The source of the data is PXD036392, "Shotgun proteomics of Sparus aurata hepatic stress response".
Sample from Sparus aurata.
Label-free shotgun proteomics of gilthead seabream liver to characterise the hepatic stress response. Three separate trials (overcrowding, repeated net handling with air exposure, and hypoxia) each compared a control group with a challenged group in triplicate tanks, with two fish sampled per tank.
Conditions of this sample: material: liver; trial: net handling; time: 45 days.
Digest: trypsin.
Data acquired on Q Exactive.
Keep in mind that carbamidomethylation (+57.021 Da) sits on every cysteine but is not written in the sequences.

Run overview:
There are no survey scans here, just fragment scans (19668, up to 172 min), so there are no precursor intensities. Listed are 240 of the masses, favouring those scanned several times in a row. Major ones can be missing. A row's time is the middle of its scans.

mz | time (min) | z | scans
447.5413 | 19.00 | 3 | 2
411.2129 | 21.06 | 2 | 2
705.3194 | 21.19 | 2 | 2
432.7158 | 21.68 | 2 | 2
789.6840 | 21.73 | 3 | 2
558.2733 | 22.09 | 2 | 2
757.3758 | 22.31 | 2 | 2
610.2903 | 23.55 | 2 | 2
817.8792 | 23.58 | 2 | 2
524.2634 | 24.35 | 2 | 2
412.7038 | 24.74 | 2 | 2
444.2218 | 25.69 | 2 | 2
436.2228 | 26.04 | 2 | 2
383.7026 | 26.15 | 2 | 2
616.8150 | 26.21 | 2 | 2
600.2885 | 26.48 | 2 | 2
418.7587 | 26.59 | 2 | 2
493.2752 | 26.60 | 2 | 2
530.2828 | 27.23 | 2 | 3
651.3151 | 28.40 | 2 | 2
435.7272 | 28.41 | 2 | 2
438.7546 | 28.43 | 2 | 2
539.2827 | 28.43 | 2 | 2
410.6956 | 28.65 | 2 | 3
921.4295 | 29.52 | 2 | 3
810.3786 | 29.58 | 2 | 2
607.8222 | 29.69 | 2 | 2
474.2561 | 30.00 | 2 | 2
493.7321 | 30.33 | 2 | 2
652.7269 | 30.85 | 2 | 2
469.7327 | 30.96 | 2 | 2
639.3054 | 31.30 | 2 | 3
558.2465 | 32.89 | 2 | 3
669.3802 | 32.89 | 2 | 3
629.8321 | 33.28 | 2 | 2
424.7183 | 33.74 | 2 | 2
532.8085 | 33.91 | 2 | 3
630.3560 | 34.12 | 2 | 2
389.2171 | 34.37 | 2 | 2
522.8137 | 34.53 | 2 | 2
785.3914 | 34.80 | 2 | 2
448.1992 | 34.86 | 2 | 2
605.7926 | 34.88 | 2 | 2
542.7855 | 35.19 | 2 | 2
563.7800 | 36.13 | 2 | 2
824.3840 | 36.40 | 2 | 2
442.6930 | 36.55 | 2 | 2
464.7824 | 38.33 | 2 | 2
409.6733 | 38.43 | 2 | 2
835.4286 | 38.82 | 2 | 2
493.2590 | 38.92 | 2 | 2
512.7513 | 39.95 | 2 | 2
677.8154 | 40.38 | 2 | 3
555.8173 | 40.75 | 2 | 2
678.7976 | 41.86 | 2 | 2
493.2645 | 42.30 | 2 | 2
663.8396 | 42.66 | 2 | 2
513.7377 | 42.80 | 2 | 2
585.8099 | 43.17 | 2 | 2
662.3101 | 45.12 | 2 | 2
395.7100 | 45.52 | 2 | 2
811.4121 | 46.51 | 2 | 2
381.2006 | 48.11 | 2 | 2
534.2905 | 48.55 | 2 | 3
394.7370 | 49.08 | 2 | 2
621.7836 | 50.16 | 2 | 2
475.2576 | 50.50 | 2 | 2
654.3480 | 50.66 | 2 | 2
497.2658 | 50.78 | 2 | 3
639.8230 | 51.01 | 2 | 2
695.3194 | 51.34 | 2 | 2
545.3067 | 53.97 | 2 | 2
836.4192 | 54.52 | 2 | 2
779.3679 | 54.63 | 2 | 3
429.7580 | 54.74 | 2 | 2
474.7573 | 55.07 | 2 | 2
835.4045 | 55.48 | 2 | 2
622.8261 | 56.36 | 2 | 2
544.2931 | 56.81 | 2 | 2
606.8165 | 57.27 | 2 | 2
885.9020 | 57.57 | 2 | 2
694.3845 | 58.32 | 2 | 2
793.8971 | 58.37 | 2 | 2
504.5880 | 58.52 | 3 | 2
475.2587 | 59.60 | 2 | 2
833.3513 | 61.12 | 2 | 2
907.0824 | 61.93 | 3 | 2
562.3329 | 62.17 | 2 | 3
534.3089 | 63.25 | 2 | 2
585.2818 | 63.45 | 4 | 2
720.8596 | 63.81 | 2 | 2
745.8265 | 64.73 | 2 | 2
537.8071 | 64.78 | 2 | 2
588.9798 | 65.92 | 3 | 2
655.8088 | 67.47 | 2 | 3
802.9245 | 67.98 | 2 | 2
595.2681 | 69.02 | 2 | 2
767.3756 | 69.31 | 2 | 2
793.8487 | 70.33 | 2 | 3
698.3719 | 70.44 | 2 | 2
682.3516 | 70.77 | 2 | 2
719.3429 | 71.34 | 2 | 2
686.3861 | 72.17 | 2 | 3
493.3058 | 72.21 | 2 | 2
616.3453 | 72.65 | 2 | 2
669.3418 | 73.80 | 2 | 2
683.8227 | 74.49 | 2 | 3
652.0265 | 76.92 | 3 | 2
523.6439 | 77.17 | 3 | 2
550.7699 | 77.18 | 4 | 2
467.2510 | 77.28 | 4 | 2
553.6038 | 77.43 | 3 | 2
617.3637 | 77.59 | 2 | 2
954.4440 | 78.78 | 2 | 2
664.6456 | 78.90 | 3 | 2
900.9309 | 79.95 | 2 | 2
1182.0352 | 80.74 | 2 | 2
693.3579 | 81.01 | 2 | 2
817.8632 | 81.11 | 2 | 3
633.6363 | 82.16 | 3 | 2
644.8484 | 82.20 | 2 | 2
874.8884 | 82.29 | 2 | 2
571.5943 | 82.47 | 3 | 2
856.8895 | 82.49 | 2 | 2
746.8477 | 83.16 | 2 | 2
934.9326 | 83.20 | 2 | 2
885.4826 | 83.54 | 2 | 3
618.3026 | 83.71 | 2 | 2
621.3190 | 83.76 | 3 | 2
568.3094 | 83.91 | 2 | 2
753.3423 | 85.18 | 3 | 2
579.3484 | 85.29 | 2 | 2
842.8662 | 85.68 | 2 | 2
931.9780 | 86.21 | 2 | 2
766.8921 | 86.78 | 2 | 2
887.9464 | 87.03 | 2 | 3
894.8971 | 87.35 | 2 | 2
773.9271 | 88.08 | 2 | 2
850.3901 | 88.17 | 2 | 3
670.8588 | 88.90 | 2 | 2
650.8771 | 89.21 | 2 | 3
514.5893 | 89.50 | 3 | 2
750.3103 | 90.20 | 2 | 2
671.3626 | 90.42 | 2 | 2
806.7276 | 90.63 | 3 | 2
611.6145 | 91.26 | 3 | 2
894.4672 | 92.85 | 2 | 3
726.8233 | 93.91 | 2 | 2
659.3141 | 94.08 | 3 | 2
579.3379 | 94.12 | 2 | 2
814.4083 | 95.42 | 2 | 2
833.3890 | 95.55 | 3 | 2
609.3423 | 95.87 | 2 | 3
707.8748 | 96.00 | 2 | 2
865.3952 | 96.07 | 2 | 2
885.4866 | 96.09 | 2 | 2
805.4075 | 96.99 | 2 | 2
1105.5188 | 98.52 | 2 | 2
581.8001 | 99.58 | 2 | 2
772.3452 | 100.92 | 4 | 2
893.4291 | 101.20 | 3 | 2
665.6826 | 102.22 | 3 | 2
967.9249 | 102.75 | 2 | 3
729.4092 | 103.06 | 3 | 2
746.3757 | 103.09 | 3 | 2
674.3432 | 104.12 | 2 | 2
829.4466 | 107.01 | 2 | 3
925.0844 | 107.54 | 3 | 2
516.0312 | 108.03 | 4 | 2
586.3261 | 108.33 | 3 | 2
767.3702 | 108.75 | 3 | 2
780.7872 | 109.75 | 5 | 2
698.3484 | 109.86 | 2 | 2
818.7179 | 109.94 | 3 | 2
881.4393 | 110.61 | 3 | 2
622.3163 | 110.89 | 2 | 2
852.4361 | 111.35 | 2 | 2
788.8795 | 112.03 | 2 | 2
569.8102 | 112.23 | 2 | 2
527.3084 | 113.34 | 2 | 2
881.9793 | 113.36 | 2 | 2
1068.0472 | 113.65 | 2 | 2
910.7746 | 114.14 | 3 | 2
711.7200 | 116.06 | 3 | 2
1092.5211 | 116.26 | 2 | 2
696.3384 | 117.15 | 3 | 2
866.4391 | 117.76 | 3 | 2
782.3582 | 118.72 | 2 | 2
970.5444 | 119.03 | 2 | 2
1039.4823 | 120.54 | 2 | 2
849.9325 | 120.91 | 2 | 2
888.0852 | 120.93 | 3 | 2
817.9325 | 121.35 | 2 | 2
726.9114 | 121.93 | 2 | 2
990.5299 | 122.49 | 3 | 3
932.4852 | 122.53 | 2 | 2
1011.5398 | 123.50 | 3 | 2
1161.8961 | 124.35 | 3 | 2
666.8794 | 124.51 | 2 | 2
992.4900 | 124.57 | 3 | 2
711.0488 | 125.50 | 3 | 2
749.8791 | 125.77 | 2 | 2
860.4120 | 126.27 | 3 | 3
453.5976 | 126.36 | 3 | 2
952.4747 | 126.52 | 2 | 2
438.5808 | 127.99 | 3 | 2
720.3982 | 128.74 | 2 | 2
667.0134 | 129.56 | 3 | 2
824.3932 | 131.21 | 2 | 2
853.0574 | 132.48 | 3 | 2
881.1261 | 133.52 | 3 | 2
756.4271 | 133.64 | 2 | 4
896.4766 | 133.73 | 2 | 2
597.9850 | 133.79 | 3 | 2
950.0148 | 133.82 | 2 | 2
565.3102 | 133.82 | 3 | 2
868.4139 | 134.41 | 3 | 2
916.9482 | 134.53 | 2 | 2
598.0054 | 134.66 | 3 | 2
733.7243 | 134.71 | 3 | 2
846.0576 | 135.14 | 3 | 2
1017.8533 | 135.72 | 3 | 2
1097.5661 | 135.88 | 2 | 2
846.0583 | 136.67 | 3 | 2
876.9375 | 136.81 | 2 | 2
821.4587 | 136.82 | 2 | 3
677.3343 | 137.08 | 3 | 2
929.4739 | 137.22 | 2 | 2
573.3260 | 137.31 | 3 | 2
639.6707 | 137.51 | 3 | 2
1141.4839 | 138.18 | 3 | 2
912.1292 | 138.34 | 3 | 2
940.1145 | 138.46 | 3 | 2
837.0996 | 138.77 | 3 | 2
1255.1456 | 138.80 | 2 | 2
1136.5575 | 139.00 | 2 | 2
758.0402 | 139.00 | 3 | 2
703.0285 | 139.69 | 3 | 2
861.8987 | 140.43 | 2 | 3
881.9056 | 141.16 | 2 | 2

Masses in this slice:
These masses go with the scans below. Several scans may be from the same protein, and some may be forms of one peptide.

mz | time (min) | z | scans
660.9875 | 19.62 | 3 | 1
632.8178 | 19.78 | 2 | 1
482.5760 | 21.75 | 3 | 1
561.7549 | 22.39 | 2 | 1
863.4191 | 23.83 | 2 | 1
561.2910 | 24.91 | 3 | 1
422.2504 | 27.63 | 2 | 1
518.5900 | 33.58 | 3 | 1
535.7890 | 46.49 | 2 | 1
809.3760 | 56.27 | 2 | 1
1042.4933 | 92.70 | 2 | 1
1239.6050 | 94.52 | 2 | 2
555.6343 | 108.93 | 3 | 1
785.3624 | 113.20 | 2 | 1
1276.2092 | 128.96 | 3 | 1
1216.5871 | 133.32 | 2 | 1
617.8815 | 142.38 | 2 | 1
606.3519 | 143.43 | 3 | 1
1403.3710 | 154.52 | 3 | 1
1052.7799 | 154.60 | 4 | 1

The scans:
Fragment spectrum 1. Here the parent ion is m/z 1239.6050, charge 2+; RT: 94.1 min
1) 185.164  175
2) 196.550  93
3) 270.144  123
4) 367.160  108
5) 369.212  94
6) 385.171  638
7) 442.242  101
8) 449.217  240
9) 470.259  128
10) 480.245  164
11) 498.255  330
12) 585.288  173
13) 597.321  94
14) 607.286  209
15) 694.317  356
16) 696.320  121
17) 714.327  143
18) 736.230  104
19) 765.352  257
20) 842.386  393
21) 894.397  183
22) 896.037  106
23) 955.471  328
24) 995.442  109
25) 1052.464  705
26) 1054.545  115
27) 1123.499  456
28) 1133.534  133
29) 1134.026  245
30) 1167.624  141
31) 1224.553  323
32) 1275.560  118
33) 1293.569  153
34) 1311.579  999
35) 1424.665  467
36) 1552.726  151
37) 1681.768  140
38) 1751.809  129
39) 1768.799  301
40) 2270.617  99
Marked peaks: nothing assigned
Proposed sequence: not identified

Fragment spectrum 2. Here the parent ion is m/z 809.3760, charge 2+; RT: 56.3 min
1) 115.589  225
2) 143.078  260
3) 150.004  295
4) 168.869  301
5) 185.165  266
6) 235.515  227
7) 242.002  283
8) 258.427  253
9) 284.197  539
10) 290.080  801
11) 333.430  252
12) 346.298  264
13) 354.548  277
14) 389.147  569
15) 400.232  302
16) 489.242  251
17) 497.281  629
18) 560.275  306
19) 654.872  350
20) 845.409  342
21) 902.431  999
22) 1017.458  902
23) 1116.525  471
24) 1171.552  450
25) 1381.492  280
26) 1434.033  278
Marked peaks: 489.242: y4; 560.275: y5 +A; 845.409: y8 +GDL; 902.431: y9 +G; 1017.458: y10 +D; 1116.525: y11 +V; 185.165: a2; 389.147: int VCE
Proposed sequence: LVCEVDGGDLAQEGR
ID confidence: 90%
Source protein: 15-oxoprostaglandin 13-reductase (PTGR3, A0A671WLQ8)

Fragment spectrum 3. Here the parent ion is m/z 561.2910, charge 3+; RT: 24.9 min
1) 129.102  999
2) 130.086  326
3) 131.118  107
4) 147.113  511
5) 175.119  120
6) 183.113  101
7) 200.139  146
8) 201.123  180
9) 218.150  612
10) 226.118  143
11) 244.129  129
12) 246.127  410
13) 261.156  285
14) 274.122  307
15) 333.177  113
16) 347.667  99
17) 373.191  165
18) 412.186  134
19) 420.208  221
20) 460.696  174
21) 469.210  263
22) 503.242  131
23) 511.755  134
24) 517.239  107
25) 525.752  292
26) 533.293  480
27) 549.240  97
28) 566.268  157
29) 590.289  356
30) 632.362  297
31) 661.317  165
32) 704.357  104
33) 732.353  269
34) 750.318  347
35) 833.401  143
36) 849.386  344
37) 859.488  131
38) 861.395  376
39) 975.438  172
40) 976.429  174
Marked peaks: 147.113: y1 +K; 218.150: y2 +A; 333.177: y3 +D; 420.208: y4 +S; 533.293: y5 +L; 632.362: y6 +V; 859.488: y8 +NL; 200.139: b2 +KA; 566.268: b5 +DNH; 347.667: b6 2+ +Q; 412.186: b7 2+ +E; 469.210: b8 2+ +N; 525.752: b9 2+ +L; 129.102: y1-H2O; 130.086: y1-NH3; 201.123: y2-NH3; 183.113: b2-NH3; 549.240: b5-NH3; 460.696: b8-NH3 2+; 517.239: b9-NH3 2+
Proposed sequence: KADNHQENLVLSDAK
ID confidence: 99%
Source protein: Endoplasmic reticulum resident protein 27 (erp27, A0A671YHN1)

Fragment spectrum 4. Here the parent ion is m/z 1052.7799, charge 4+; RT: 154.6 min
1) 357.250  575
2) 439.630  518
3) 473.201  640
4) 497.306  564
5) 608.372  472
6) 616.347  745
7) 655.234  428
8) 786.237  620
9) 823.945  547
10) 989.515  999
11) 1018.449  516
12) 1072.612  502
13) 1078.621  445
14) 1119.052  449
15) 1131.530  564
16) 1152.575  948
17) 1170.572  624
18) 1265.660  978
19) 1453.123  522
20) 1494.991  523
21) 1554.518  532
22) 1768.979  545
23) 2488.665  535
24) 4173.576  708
Marked peaks: 357.250: y3 +LPK; 616.347: y5 +CV; 989.515: y8 +EML; 1152.575: y9 +Y; 1265.660: y10 +L; 497.306: b5; 1170.572: b11; 473.201: int PPYD
Proposed sequence: GLNLVGCDLVEVSPPYDTTGNTALTGANLLYEMLCVLPK
ID confidence: 60%
Alternative assignments: anything else (40%)
Source protein: Agmatinase (putative) (AGMAT, A0A671TGI2), if the peptide is right

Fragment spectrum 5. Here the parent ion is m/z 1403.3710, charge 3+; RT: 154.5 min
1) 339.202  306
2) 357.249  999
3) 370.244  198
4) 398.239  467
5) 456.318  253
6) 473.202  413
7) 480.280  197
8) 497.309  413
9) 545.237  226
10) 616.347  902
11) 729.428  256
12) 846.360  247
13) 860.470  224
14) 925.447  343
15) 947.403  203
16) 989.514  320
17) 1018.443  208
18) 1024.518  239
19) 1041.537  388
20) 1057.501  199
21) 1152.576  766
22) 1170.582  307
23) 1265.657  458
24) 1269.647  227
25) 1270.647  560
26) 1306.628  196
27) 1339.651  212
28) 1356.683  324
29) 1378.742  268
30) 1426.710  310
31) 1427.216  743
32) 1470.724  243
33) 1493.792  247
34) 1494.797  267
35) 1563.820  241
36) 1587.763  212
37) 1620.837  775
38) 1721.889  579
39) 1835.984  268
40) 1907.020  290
Marked peaks: 357.249: y3 +LPK; 456.318: y4 +V; 616.347: y5 +C; 729.428: y6 +L; 860.470: y7 +M; 989.514: y8 +E; 1152.576: y9 +Y; 1265.657: y10 +L; 1378.742: y11 +L; 1563.820: y13 +AN; 1620.837: y14 +G; 1721.889: y15 +T; 1426.710: y26 2+; 398.239: b4; 497.309: b5 +V; 1041.537: b10; 1170.582: b11 +E; 1269.647: b12 +V; 1356.683: b13 +S; 480.280: b5-NH3; 925.447: b9-NH3; 1024.518: b10-NH3; 1339.651: b13-NH3; 370.244: a4; 473.202: int PPYD; 1427.216: y26 2+ 13C
Proposed sequence: GLNLVGCDLVEVSPPYDTTGNTALTGANLLYEMLCVLPK
ID confidence: 90%
Source protein: Agmatinase (putative) (AGMAT, A0A671TGI2)

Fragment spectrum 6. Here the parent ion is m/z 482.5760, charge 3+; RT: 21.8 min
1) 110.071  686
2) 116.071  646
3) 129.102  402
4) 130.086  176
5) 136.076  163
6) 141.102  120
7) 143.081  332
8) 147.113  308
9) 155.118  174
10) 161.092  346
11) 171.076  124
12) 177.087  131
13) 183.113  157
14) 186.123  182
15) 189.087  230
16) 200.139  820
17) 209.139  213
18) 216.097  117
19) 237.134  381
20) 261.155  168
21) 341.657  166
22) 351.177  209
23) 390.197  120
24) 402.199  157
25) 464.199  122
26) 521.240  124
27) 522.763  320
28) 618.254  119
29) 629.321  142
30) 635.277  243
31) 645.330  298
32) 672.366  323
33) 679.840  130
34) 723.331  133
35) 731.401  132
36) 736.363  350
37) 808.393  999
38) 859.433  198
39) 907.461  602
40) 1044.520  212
Marked peaks: 177.087: y2 +SA; 645.330: y7; 808.393: y8 +Y; 907.461: y9 +V; 629.321: y12 2+ +NVH; 679.840: y13 2+ +T; 189.087: b2 +ST; 402.199: b4 +NV; 1044.520: b9; 522.763: b9 2+; 171.076: b2-H2O; 161.092: a2; 209.139: int VH-CO; 216.097: int TN; 237.134: int VH; 351.177: int NVH; 110.071: imm H; 136.076: imm Y
Proposed sequence: STNVHVYSRPGASA
ID confidence: 99%
Source protein: Catalase (CAT, M9P0A8)

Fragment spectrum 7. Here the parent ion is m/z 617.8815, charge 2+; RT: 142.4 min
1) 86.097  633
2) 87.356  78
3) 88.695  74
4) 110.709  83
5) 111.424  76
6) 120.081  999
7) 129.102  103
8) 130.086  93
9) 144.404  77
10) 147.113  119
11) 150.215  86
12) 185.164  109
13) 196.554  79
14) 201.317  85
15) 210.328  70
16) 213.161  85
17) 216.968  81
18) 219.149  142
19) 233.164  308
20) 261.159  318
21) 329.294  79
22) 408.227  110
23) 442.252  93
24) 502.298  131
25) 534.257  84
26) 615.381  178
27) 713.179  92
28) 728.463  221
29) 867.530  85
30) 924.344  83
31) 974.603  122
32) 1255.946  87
Marked peaks: 147.113: y1 +K; 502.298: y5; 615.381: y6 +I; 728.463: y7 +L; 974.603: y9 +FV; 261.159: b2 +FL; 408.227: b3 +F; 129.102: y1-H2O; 130.086: y1-NH3; 233.164: a2; 185.164: int VL-CO; 213.161: int VL; 86.097: imm L/I; 120.081: imm F
Proposed sequence: FLFVLINGALK
ID confidence: 99%
Source protein: Endoplasmic reticulum resident protein 27 (erp27, A0A671YHN1)

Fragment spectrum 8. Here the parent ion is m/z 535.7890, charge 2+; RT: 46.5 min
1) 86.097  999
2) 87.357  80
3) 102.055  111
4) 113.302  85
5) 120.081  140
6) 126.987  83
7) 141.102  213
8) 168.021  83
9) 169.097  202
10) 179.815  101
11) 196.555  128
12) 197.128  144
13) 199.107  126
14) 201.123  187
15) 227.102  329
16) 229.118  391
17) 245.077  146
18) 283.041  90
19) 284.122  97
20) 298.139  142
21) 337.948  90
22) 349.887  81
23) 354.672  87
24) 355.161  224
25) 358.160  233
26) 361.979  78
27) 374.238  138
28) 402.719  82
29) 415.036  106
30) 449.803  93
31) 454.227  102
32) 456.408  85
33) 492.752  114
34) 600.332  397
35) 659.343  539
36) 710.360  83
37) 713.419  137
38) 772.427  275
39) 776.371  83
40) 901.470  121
Marked peaks: 374.238: y4; 600.332: y6 +PE; 713.419: y7 +L; 229.118: b2 +ID; 358.160: b3 +E; 201.123: a2; 284.122: int PEG; 355.161: int PEGA; 454.227: int PEGAV; 86.097: imm L/I; 102.055: imm E
Proposed sequence: IDELPEGAVK
ID confidence: 90%
Source protein: Heparin binding growth factor (HDGF, A0A671VY78)

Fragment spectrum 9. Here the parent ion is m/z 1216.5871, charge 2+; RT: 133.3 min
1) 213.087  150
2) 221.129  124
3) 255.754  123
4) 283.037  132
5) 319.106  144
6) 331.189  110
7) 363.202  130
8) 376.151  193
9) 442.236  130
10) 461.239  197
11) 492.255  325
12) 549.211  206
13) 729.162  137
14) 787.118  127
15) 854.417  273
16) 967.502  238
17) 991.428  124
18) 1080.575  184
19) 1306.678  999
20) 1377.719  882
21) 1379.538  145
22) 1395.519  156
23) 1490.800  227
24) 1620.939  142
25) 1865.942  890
Marked peaks: 492.255: y4; 854.417: y7 +AYQ; 967.502: y8 +I; 1080.575: y9 +I; 1306.678: y11 +PE; 1377.719: y12 +A; 1490.800: y13 +I; 1865.942: y16 +PDY; 549.211: b5-H2O; 221.129: a2; 213.087: int PD; 319.106: int CGT; 376.151: int PDY
Proposed sequence: TFCGTPDYIAPEIIAYQPYGR
ID confidence: 90%
Source protein: Protein kinase C (PRKCA, A0A671UE76)

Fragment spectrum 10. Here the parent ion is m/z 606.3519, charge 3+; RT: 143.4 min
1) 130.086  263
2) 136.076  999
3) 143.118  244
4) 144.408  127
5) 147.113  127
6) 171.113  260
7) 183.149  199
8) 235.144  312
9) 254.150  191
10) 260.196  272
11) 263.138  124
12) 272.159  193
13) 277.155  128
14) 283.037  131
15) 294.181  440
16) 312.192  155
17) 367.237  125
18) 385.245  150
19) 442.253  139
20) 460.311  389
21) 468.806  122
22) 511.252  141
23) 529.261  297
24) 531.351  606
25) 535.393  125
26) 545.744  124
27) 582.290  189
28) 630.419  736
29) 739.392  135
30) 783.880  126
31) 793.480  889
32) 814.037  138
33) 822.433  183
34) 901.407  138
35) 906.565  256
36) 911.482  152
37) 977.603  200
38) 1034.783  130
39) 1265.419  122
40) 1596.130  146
Marked peaks: 147.113: y1 +K; 260.196: y2 +I; 460.311: y4 +SL; 531.351: y5 +A; 630.419: y6 +V; 793.480: y7 +Y; 906.565: y8 +L; 977.603: y9 +A; 171.113: b2 +VA; 529.261: b5 +EQT; 739.392: b7 +PL; 911.482: b9 +TA; 130.086: y1-NH3; 511.252: b5-H2O; 822.433: b8-H2O; 143.118: a2; 272.159: a3; 235.144: int YV-CO; 263.138: int YV; 277.155: int LY; 294.181: int TPL-H2O; 312.192: int TPL; 385.245: int ASLI; 136.076: imm Y
Proposed sequence: VAEQTPLTALYVASLIK
ID confidence: 99%
Source protein: aldehyde dehydrogenase (NAD(+)) (ALDH2, A0A671XID6)

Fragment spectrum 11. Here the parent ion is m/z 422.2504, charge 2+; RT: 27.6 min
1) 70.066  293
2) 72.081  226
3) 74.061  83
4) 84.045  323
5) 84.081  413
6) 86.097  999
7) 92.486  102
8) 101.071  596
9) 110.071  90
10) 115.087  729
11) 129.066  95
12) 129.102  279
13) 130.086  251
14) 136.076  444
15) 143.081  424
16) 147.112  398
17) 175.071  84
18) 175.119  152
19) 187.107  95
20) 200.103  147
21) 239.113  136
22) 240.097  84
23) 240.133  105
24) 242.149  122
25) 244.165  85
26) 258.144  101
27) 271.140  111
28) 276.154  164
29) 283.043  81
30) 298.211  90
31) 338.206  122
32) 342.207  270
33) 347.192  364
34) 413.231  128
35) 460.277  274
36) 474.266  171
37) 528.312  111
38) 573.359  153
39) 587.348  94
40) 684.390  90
Marked peaks: 147.112: y1 +K; 276.154: y2 +E; 347.192: y3 +A; 460.277: y4 +L; 573.359: y5 +L; 143.081: b2 +AA; 271.140: b3 +Q; 129.102: y1-H2O; 130.086: y1-NH3; 258.144: y2-H2O; 684.390: y6-NH3; 342.207: y6-H2O 2+; 115.087: a2; 200.103: int AQ; 242.149: int QL; 298.211: int LLA; 84.045: imm E-H2O; 84.081: imm K-NH3; 86.097: imm L/I; 101.071: imm Q
Proposed sequence: AAQLLAEK
ID confidence: 99%
Source protein: FAT atypical cadherin 3 (FAT3, A0A671VNZ1)

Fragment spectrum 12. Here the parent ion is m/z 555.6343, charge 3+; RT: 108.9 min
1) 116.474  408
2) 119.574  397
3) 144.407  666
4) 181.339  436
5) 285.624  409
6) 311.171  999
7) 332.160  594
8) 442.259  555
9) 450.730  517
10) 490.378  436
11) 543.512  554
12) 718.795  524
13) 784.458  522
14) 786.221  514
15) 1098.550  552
Marked peaks: 784.458: y7; 442.259: y8 2+ +V; 332.160: b3 +PYA; 311.171: int PNV
Proposed sequence: PYAVSYTVDIPNVVK
ID confidence: 60%
Alternative assignments: anything else (40%)
Source protein: aldehyde dehydrogenase (NAD(+)) (ALDH2, A0A671XID6), if the peptide is right

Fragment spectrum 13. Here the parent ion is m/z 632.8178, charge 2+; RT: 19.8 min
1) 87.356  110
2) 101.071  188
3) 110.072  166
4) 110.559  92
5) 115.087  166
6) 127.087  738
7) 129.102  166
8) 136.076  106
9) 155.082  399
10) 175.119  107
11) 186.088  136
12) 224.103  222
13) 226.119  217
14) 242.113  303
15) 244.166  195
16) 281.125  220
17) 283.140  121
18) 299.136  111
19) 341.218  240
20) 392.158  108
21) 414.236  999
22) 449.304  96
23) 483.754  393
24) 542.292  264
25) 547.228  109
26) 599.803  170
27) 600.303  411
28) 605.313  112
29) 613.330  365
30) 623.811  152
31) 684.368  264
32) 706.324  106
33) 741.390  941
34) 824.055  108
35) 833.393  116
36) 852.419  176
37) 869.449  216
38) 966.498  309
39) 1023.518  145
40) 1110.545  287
Marked peaks: 244.166: y2 +PK; 414.236: y4 +P(ox)G; 542.292: y6 +GA; 613.330: y7 +A; 684.368: y8 +A; 741.390: y9 +G; 869.449: y10 +Q; 966.498: y11 +P; 483.754: y11 2+; 1023.518: y12 +G; 1110.545: y13 +S; 155.082: b2 +GP; 242.113: b3 +S; 299.136: b4 +G; 129.102: y1-H2O; 852.419: y10-NH3; 224.103: b3-H2O; 281.125: b4-H2O; 833.393: b11-H2O; 127.087: a2; 623.811: precursor-H2O 2+; 186.088: int QG; 226.119: int PQ; 283.140: int GPQ; 101.071: imm Q
Proposed sequence: GPSGPQGAAGAP(ox)GPK
ID confidence: 75%
Alternative assignments: anything else (25%)
Source protein: Collagen, type I, alpha 1a (col1a1a, A0A671YMN4), if the peptide is right

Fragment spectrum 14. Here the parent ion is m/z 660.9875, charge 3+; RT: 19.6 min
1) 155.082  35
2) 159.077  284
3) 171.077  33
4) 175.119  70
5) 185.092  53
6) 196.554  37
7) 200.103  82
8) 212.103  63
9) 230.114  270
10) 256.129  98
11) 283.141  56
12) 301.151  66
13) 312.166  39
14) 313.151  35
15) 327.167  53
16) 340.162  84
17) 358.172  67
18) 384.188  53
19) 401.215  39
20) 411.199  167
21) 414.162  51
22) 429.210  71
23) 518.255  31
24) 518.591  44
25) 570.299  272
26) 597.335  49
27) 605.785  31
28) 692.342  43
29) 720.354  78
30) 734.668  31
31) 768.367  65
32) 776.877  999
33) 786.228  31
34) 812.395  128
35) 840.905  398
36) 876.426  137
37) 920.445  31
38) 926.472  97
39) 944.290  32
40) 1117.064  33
Marked peaks: 175.119: y1 +R; 926.472: y10; 570.299: y12 2+ +GR; 720.354: y15 2+ +GQD; 776.877: y16 2+ +P(ox); 812.395: y17 2+ +A; 840.905: y18 2+ +G; 876.426: y19 2+ +A; 159.077: b2 +TG; 230.114: b3 +A; 301.151: b4 +A; 358.172: b5 +G; 429.210: b6 +A; 768.367: y16-NH3 2+; 212.103: b3-H2O; 283.141: b4-H2O; 340.162: b5-H2O; 411.199: b6-H2O; 401.215: a6; 155.082: int GP; 171.077: int P(ox)G; 185.092: int AP(ox); 200.103: int GAA; 313.151: int AGAP(ox); 414.162: int P(ox)GQD
Proposed sequence: TGAAGAP(ox)GQDGRP(ox)GPP(ox)GSVGAR
ID confidence: 35%
Alternative assignments: anything else (65%)
Source protein: Collagen, type I, alpha 1a (col1a1a, A0A671YMN4), if the peptide is right

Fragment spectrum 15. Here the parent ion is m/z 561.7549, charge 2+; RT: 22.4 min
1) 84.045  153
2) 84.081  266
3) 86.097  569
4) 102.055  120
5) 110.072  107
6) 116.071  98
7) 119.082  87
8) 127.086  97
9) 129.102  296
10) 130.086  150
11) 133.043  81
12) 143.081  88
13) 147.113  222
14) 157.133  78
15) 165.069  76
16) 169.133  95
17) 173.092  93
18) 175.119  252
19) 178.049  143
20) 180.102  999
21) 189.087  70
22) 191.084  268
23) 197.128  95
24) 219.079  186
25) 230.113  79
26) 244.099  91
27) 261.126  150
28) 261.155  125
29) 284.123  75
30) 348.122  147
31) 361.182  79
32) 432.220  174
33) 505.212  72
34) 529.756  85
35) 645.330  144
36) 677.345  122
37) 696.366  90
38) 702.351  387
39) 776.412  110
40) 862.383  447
Marked peaks: 175.119: y1 +R; 361.182: y3 +AD; 432.220: y4 +A; 645.330: y7 +GGV; 702.351: y8 +G; 862.383: y9 +C; 505.212: y10 2+ +M(ox); 261.126: b2 +LM(ox); 197.128: b2-CH4SO; 529.756: precursor-CH4SO 2+; 86.097: imm L/I; 133.043: imm C(cam)
Proposed sequence: LM(ox)CGGGVAADR
ID confidence: 99%
Source protein: aldehyde dehydrogenase (NAD(+)) (ALDH2, A0A671XID6)

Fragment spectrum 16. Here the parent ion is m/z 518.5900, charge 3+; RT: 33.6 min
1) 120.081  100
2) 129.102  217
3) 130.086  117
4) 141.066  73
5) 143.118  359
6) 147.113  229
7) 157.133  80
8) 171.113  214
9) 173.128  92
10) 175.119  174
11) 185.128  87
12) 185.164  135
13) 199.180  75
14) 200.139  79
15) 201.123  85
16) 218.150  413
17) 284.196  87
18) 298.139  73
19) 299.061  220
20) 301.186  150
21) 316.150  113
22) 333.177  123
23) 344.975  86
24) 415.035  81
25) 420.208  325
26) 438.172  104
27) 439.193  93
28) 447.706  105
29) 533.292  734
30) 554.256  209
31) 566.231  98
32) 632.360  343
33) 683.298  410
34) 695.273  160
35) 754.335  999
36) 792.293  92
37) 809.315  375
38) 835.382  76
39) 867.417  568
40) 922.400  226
Compared with scan 3, this peptide measures about 128.10 Da lighter. Recurring here: scan 3's y1, y2, y3, y4, y5 and y6. Shifted by that mass: scan 3's b5 to 438.172 (b4 here).
Marked peaks: 147.113: y1 +K; 218.150: y2 +A; 333.177: y3 +D; 420.208: y4 +S; 533.292: y5 +L; 632.360: y6 +V; 438.172: b4; 566.231: b5 +Q; 695.273: b6 +E; 809.315: b7 +N; 922.400: b8 +L; 129.102: y1-H2O; 130.086: y1-NH3; 200.139: y2-H2O; 201.123: y2-NH3; 316.150: y3-NH3; 792.293: b7-NH3
Proposed sequence: ADNHQENLVLSDAK
ID confidence: 99%
Source protein: Endoplasmic reticulum resident protein 27 (erp27, A0A671YHN1)

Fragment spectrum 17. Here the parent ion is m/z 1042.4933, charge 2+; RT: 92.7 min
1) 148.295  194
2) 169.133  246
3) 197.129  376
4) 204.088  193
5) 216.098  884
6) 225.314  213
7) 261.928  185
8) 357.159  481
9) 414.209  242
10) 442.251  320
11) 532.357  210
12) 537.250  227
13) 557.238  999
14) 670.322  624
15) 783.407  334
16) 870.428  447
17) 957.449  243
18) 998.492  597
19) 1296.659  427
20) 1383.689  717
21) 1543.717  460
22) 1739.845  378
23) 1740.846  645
Marked peaks: 557.238: y4; 670.322: y5 +L; 783.407: y6 +I; 998.492: y8 +SQ; 1296.659: y11 +GLQ; 1383.689: y12 +S; 1543.717: y13 +C; 1739.845: y15 +PV; 870.428: y15 2+; 216.098: b2 +NT; 169.133: int PV-CO; 197.129: int PV; 357.159: int PVC; 1740.846: y15 13C
Proposed sequence: NTEPVCSGLQSQILSCYK
ID confidence: 99%
Source protein: Coiled-coil-helix-coiled-coil-helix domain containing 6a (chchd6a, A0A671TI44)

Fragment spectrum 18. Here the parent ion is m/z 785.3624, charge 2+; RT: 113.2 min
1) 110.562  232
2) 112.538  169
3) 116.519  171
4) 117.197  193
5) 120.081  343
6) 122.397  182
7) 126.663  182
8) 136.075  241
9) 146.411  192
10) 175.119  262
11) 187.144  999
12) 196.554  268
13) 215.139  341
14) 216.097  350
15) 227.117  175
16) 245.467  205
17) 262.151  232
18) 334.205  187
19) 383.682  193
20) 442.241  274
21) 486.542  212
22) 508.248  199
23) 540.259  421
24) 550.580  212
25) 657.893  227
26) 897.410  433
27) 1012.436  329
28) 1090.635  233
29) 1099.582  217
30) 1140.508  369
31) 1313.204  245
Marked peaks: 175.119: y1 +R; 262.151: y2 +S; 540.259: y4 +MF; 897.410: y7 +LED; 1012.436: y8 +D; 1140.508: y9 +Q; 215.139: b2 +TL; 187.144: a2; 216.097: int SQ; 120.081: imm F
Proposed sequence: TLSQQDLEDMFSR
ID confidence: 99%
Source protein: ELAV-like protein (ELAVL1, A0A671TY45)

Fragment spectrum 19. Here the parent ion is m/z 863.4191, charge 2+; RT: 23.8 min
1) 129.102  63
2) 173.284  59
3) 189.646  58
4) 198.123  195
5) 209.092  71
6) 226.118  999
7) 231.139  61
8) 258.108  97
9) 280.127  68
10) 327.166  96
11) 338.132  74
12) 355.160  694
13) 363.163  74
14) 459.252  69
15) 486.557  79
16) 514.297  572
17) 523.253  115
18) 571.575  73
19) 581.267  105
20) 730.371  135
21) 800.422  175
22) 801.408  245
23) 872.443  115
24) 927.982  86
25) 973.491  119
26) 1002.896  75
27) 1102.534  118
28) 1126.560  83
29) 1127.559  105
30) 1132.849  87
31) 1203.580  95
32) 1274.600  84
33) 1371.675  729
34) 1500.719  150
Marked peaks: 514.297: y5; 730.371: y7 +SE; 801.408: y8 +A; 872.443: y9 +A; 973.491: y10 +T; 1102.534: y11 +E; 1203.580: y12 +T; 1371.675: y14 +PA; 1500.719: y15 +E; 226.118: b2 +PQ; 355.160: b3 +E; 523.253: b5 +PA; 129.102: y1-H2O; 209.092: b2-NH3; 338.132: b3-NH3; 198.123: a2; 327.166: a3; 258.108: int QE
Proposed sequence: PQEPATETAASEPQAAK
ID confidence: 99%
Source protein: MICOS complex subunit (apool, A0A671YGB1)

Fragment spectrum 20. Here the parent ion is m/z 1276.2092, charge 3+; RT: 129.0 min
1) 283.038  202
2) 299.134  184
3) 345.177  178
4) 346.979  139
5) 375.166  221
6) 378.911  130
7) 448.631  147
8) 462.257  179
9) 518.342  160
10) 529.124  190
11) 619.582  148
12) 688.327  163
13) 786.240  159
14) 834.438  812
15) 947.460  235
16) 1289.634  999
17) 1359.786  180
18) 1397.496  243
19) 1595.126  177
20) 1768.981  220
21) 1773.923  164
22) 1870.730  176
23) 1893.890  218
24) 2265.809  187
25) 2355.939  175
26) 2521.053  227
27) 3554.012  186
Marked peaks: 462.257: y4; 834.438: y7 +PQF; 1289.634: y11; 1397.496: b13; 345.177: y3-H2O; 299.134: int PNS; 375.166: int PNY; 688.327: int PQFVES
Proposed sequence: DGPMCM(ox)FDNQGGAPNYYPNSFSAPETQPQFVESK
ID confidence: 30%
Alternative assignments: DGPM(ox)CMFDNQGGAPNYYPNSFSAPETQPQFVESK (30%); anything else (40%)
Same sequence; the site is what is uncertain.
Source protein: Catalase (CAT, M9P0A8), if the peptide is right

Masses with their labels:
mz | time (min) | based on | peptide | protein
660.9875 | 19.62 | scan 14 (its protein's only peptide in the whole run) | TGAAGAP(ox)GQDGRP(ox)GPP(ox)GSVGAR (only a guess) | col1a1a, if the peptide is right (rests on one peptide)
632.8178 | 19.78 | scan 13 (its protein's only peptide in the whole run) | GPSGPQGAAGAP(ox)GPK (uncertain) | col1a1a, if the peptide is right (rests on one peptide)
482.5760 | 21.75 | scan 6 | STNVHVYSRPGASA | CAT
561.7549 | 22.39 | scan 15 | LM(ox)CGGGVAADR | ALDH2
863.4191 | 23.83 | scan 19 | PQEPATETAASEPQAAK | apool
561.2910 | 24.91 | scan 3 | KADNHQENLVLSDAK | erp27
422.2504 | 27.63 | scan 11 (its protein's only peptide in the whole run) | AAQLLAEK | FAT3 (rests on one peptide)
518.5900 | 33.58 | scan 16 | ADNHQENLVLSDAK | erp27
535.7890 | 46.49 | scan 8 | IDELPEGAVK | HDGF
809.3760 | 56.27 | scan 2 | LVCEVDGGDLAQEGR | PTGR3
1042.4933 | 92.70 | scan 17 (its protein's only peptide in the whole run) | NTEPVCSGLQSQILSCYK | chchd6a (rests on one peptide)
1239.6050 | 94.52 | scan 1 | unlabelled | -
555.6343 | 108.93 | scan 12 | PYAVSYTVDIPNVVK (uncertain) | ALDH2, if the peptide is right
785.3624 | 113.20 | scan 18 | TLSQQDLEDMFSR | ELAVL1
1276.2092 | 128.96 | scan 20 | DGPMCM(ox)FDNQGGAPNYYPNSFSAPETQPQFVESK (only a guess) | CAT, if the peptide is right
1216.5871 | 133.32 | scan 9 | TFCGTPDYIAPEIIAYQPYGR | PRKCA
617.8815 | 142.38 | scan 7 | FLFVLINGALK | erp27
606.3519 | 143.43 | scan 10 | VAEQTPLTALYVASLIK | ALDH2
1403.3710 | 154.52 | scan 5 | GLNLVGCDLVEVSPPYDTTGNTALTGANLLYEMLCVLPK | AGMAT
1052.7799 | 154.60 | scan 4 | GLNLVGCDLVEVSPPYDTTGNTALTGANLLYEMLCVLPK (uncertain) | AGMAT, if the peptide is right

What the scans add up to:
- Scans 3, 7 and 16: 3 peptides of Endoplasmic reticulum resident protein 27 (erp27, A0A671YHN1). These scans cover residues 94-108 and 176-186 of its 254 residues.
- Scans 10 and 15: 2 peptides of aldehyde dehydrogenase (NAD(+)) (ALDH2, A0A671XID6). These scans cover residues 214-230 and 388-398 of its 521 residues. Scan 12 may belong here too.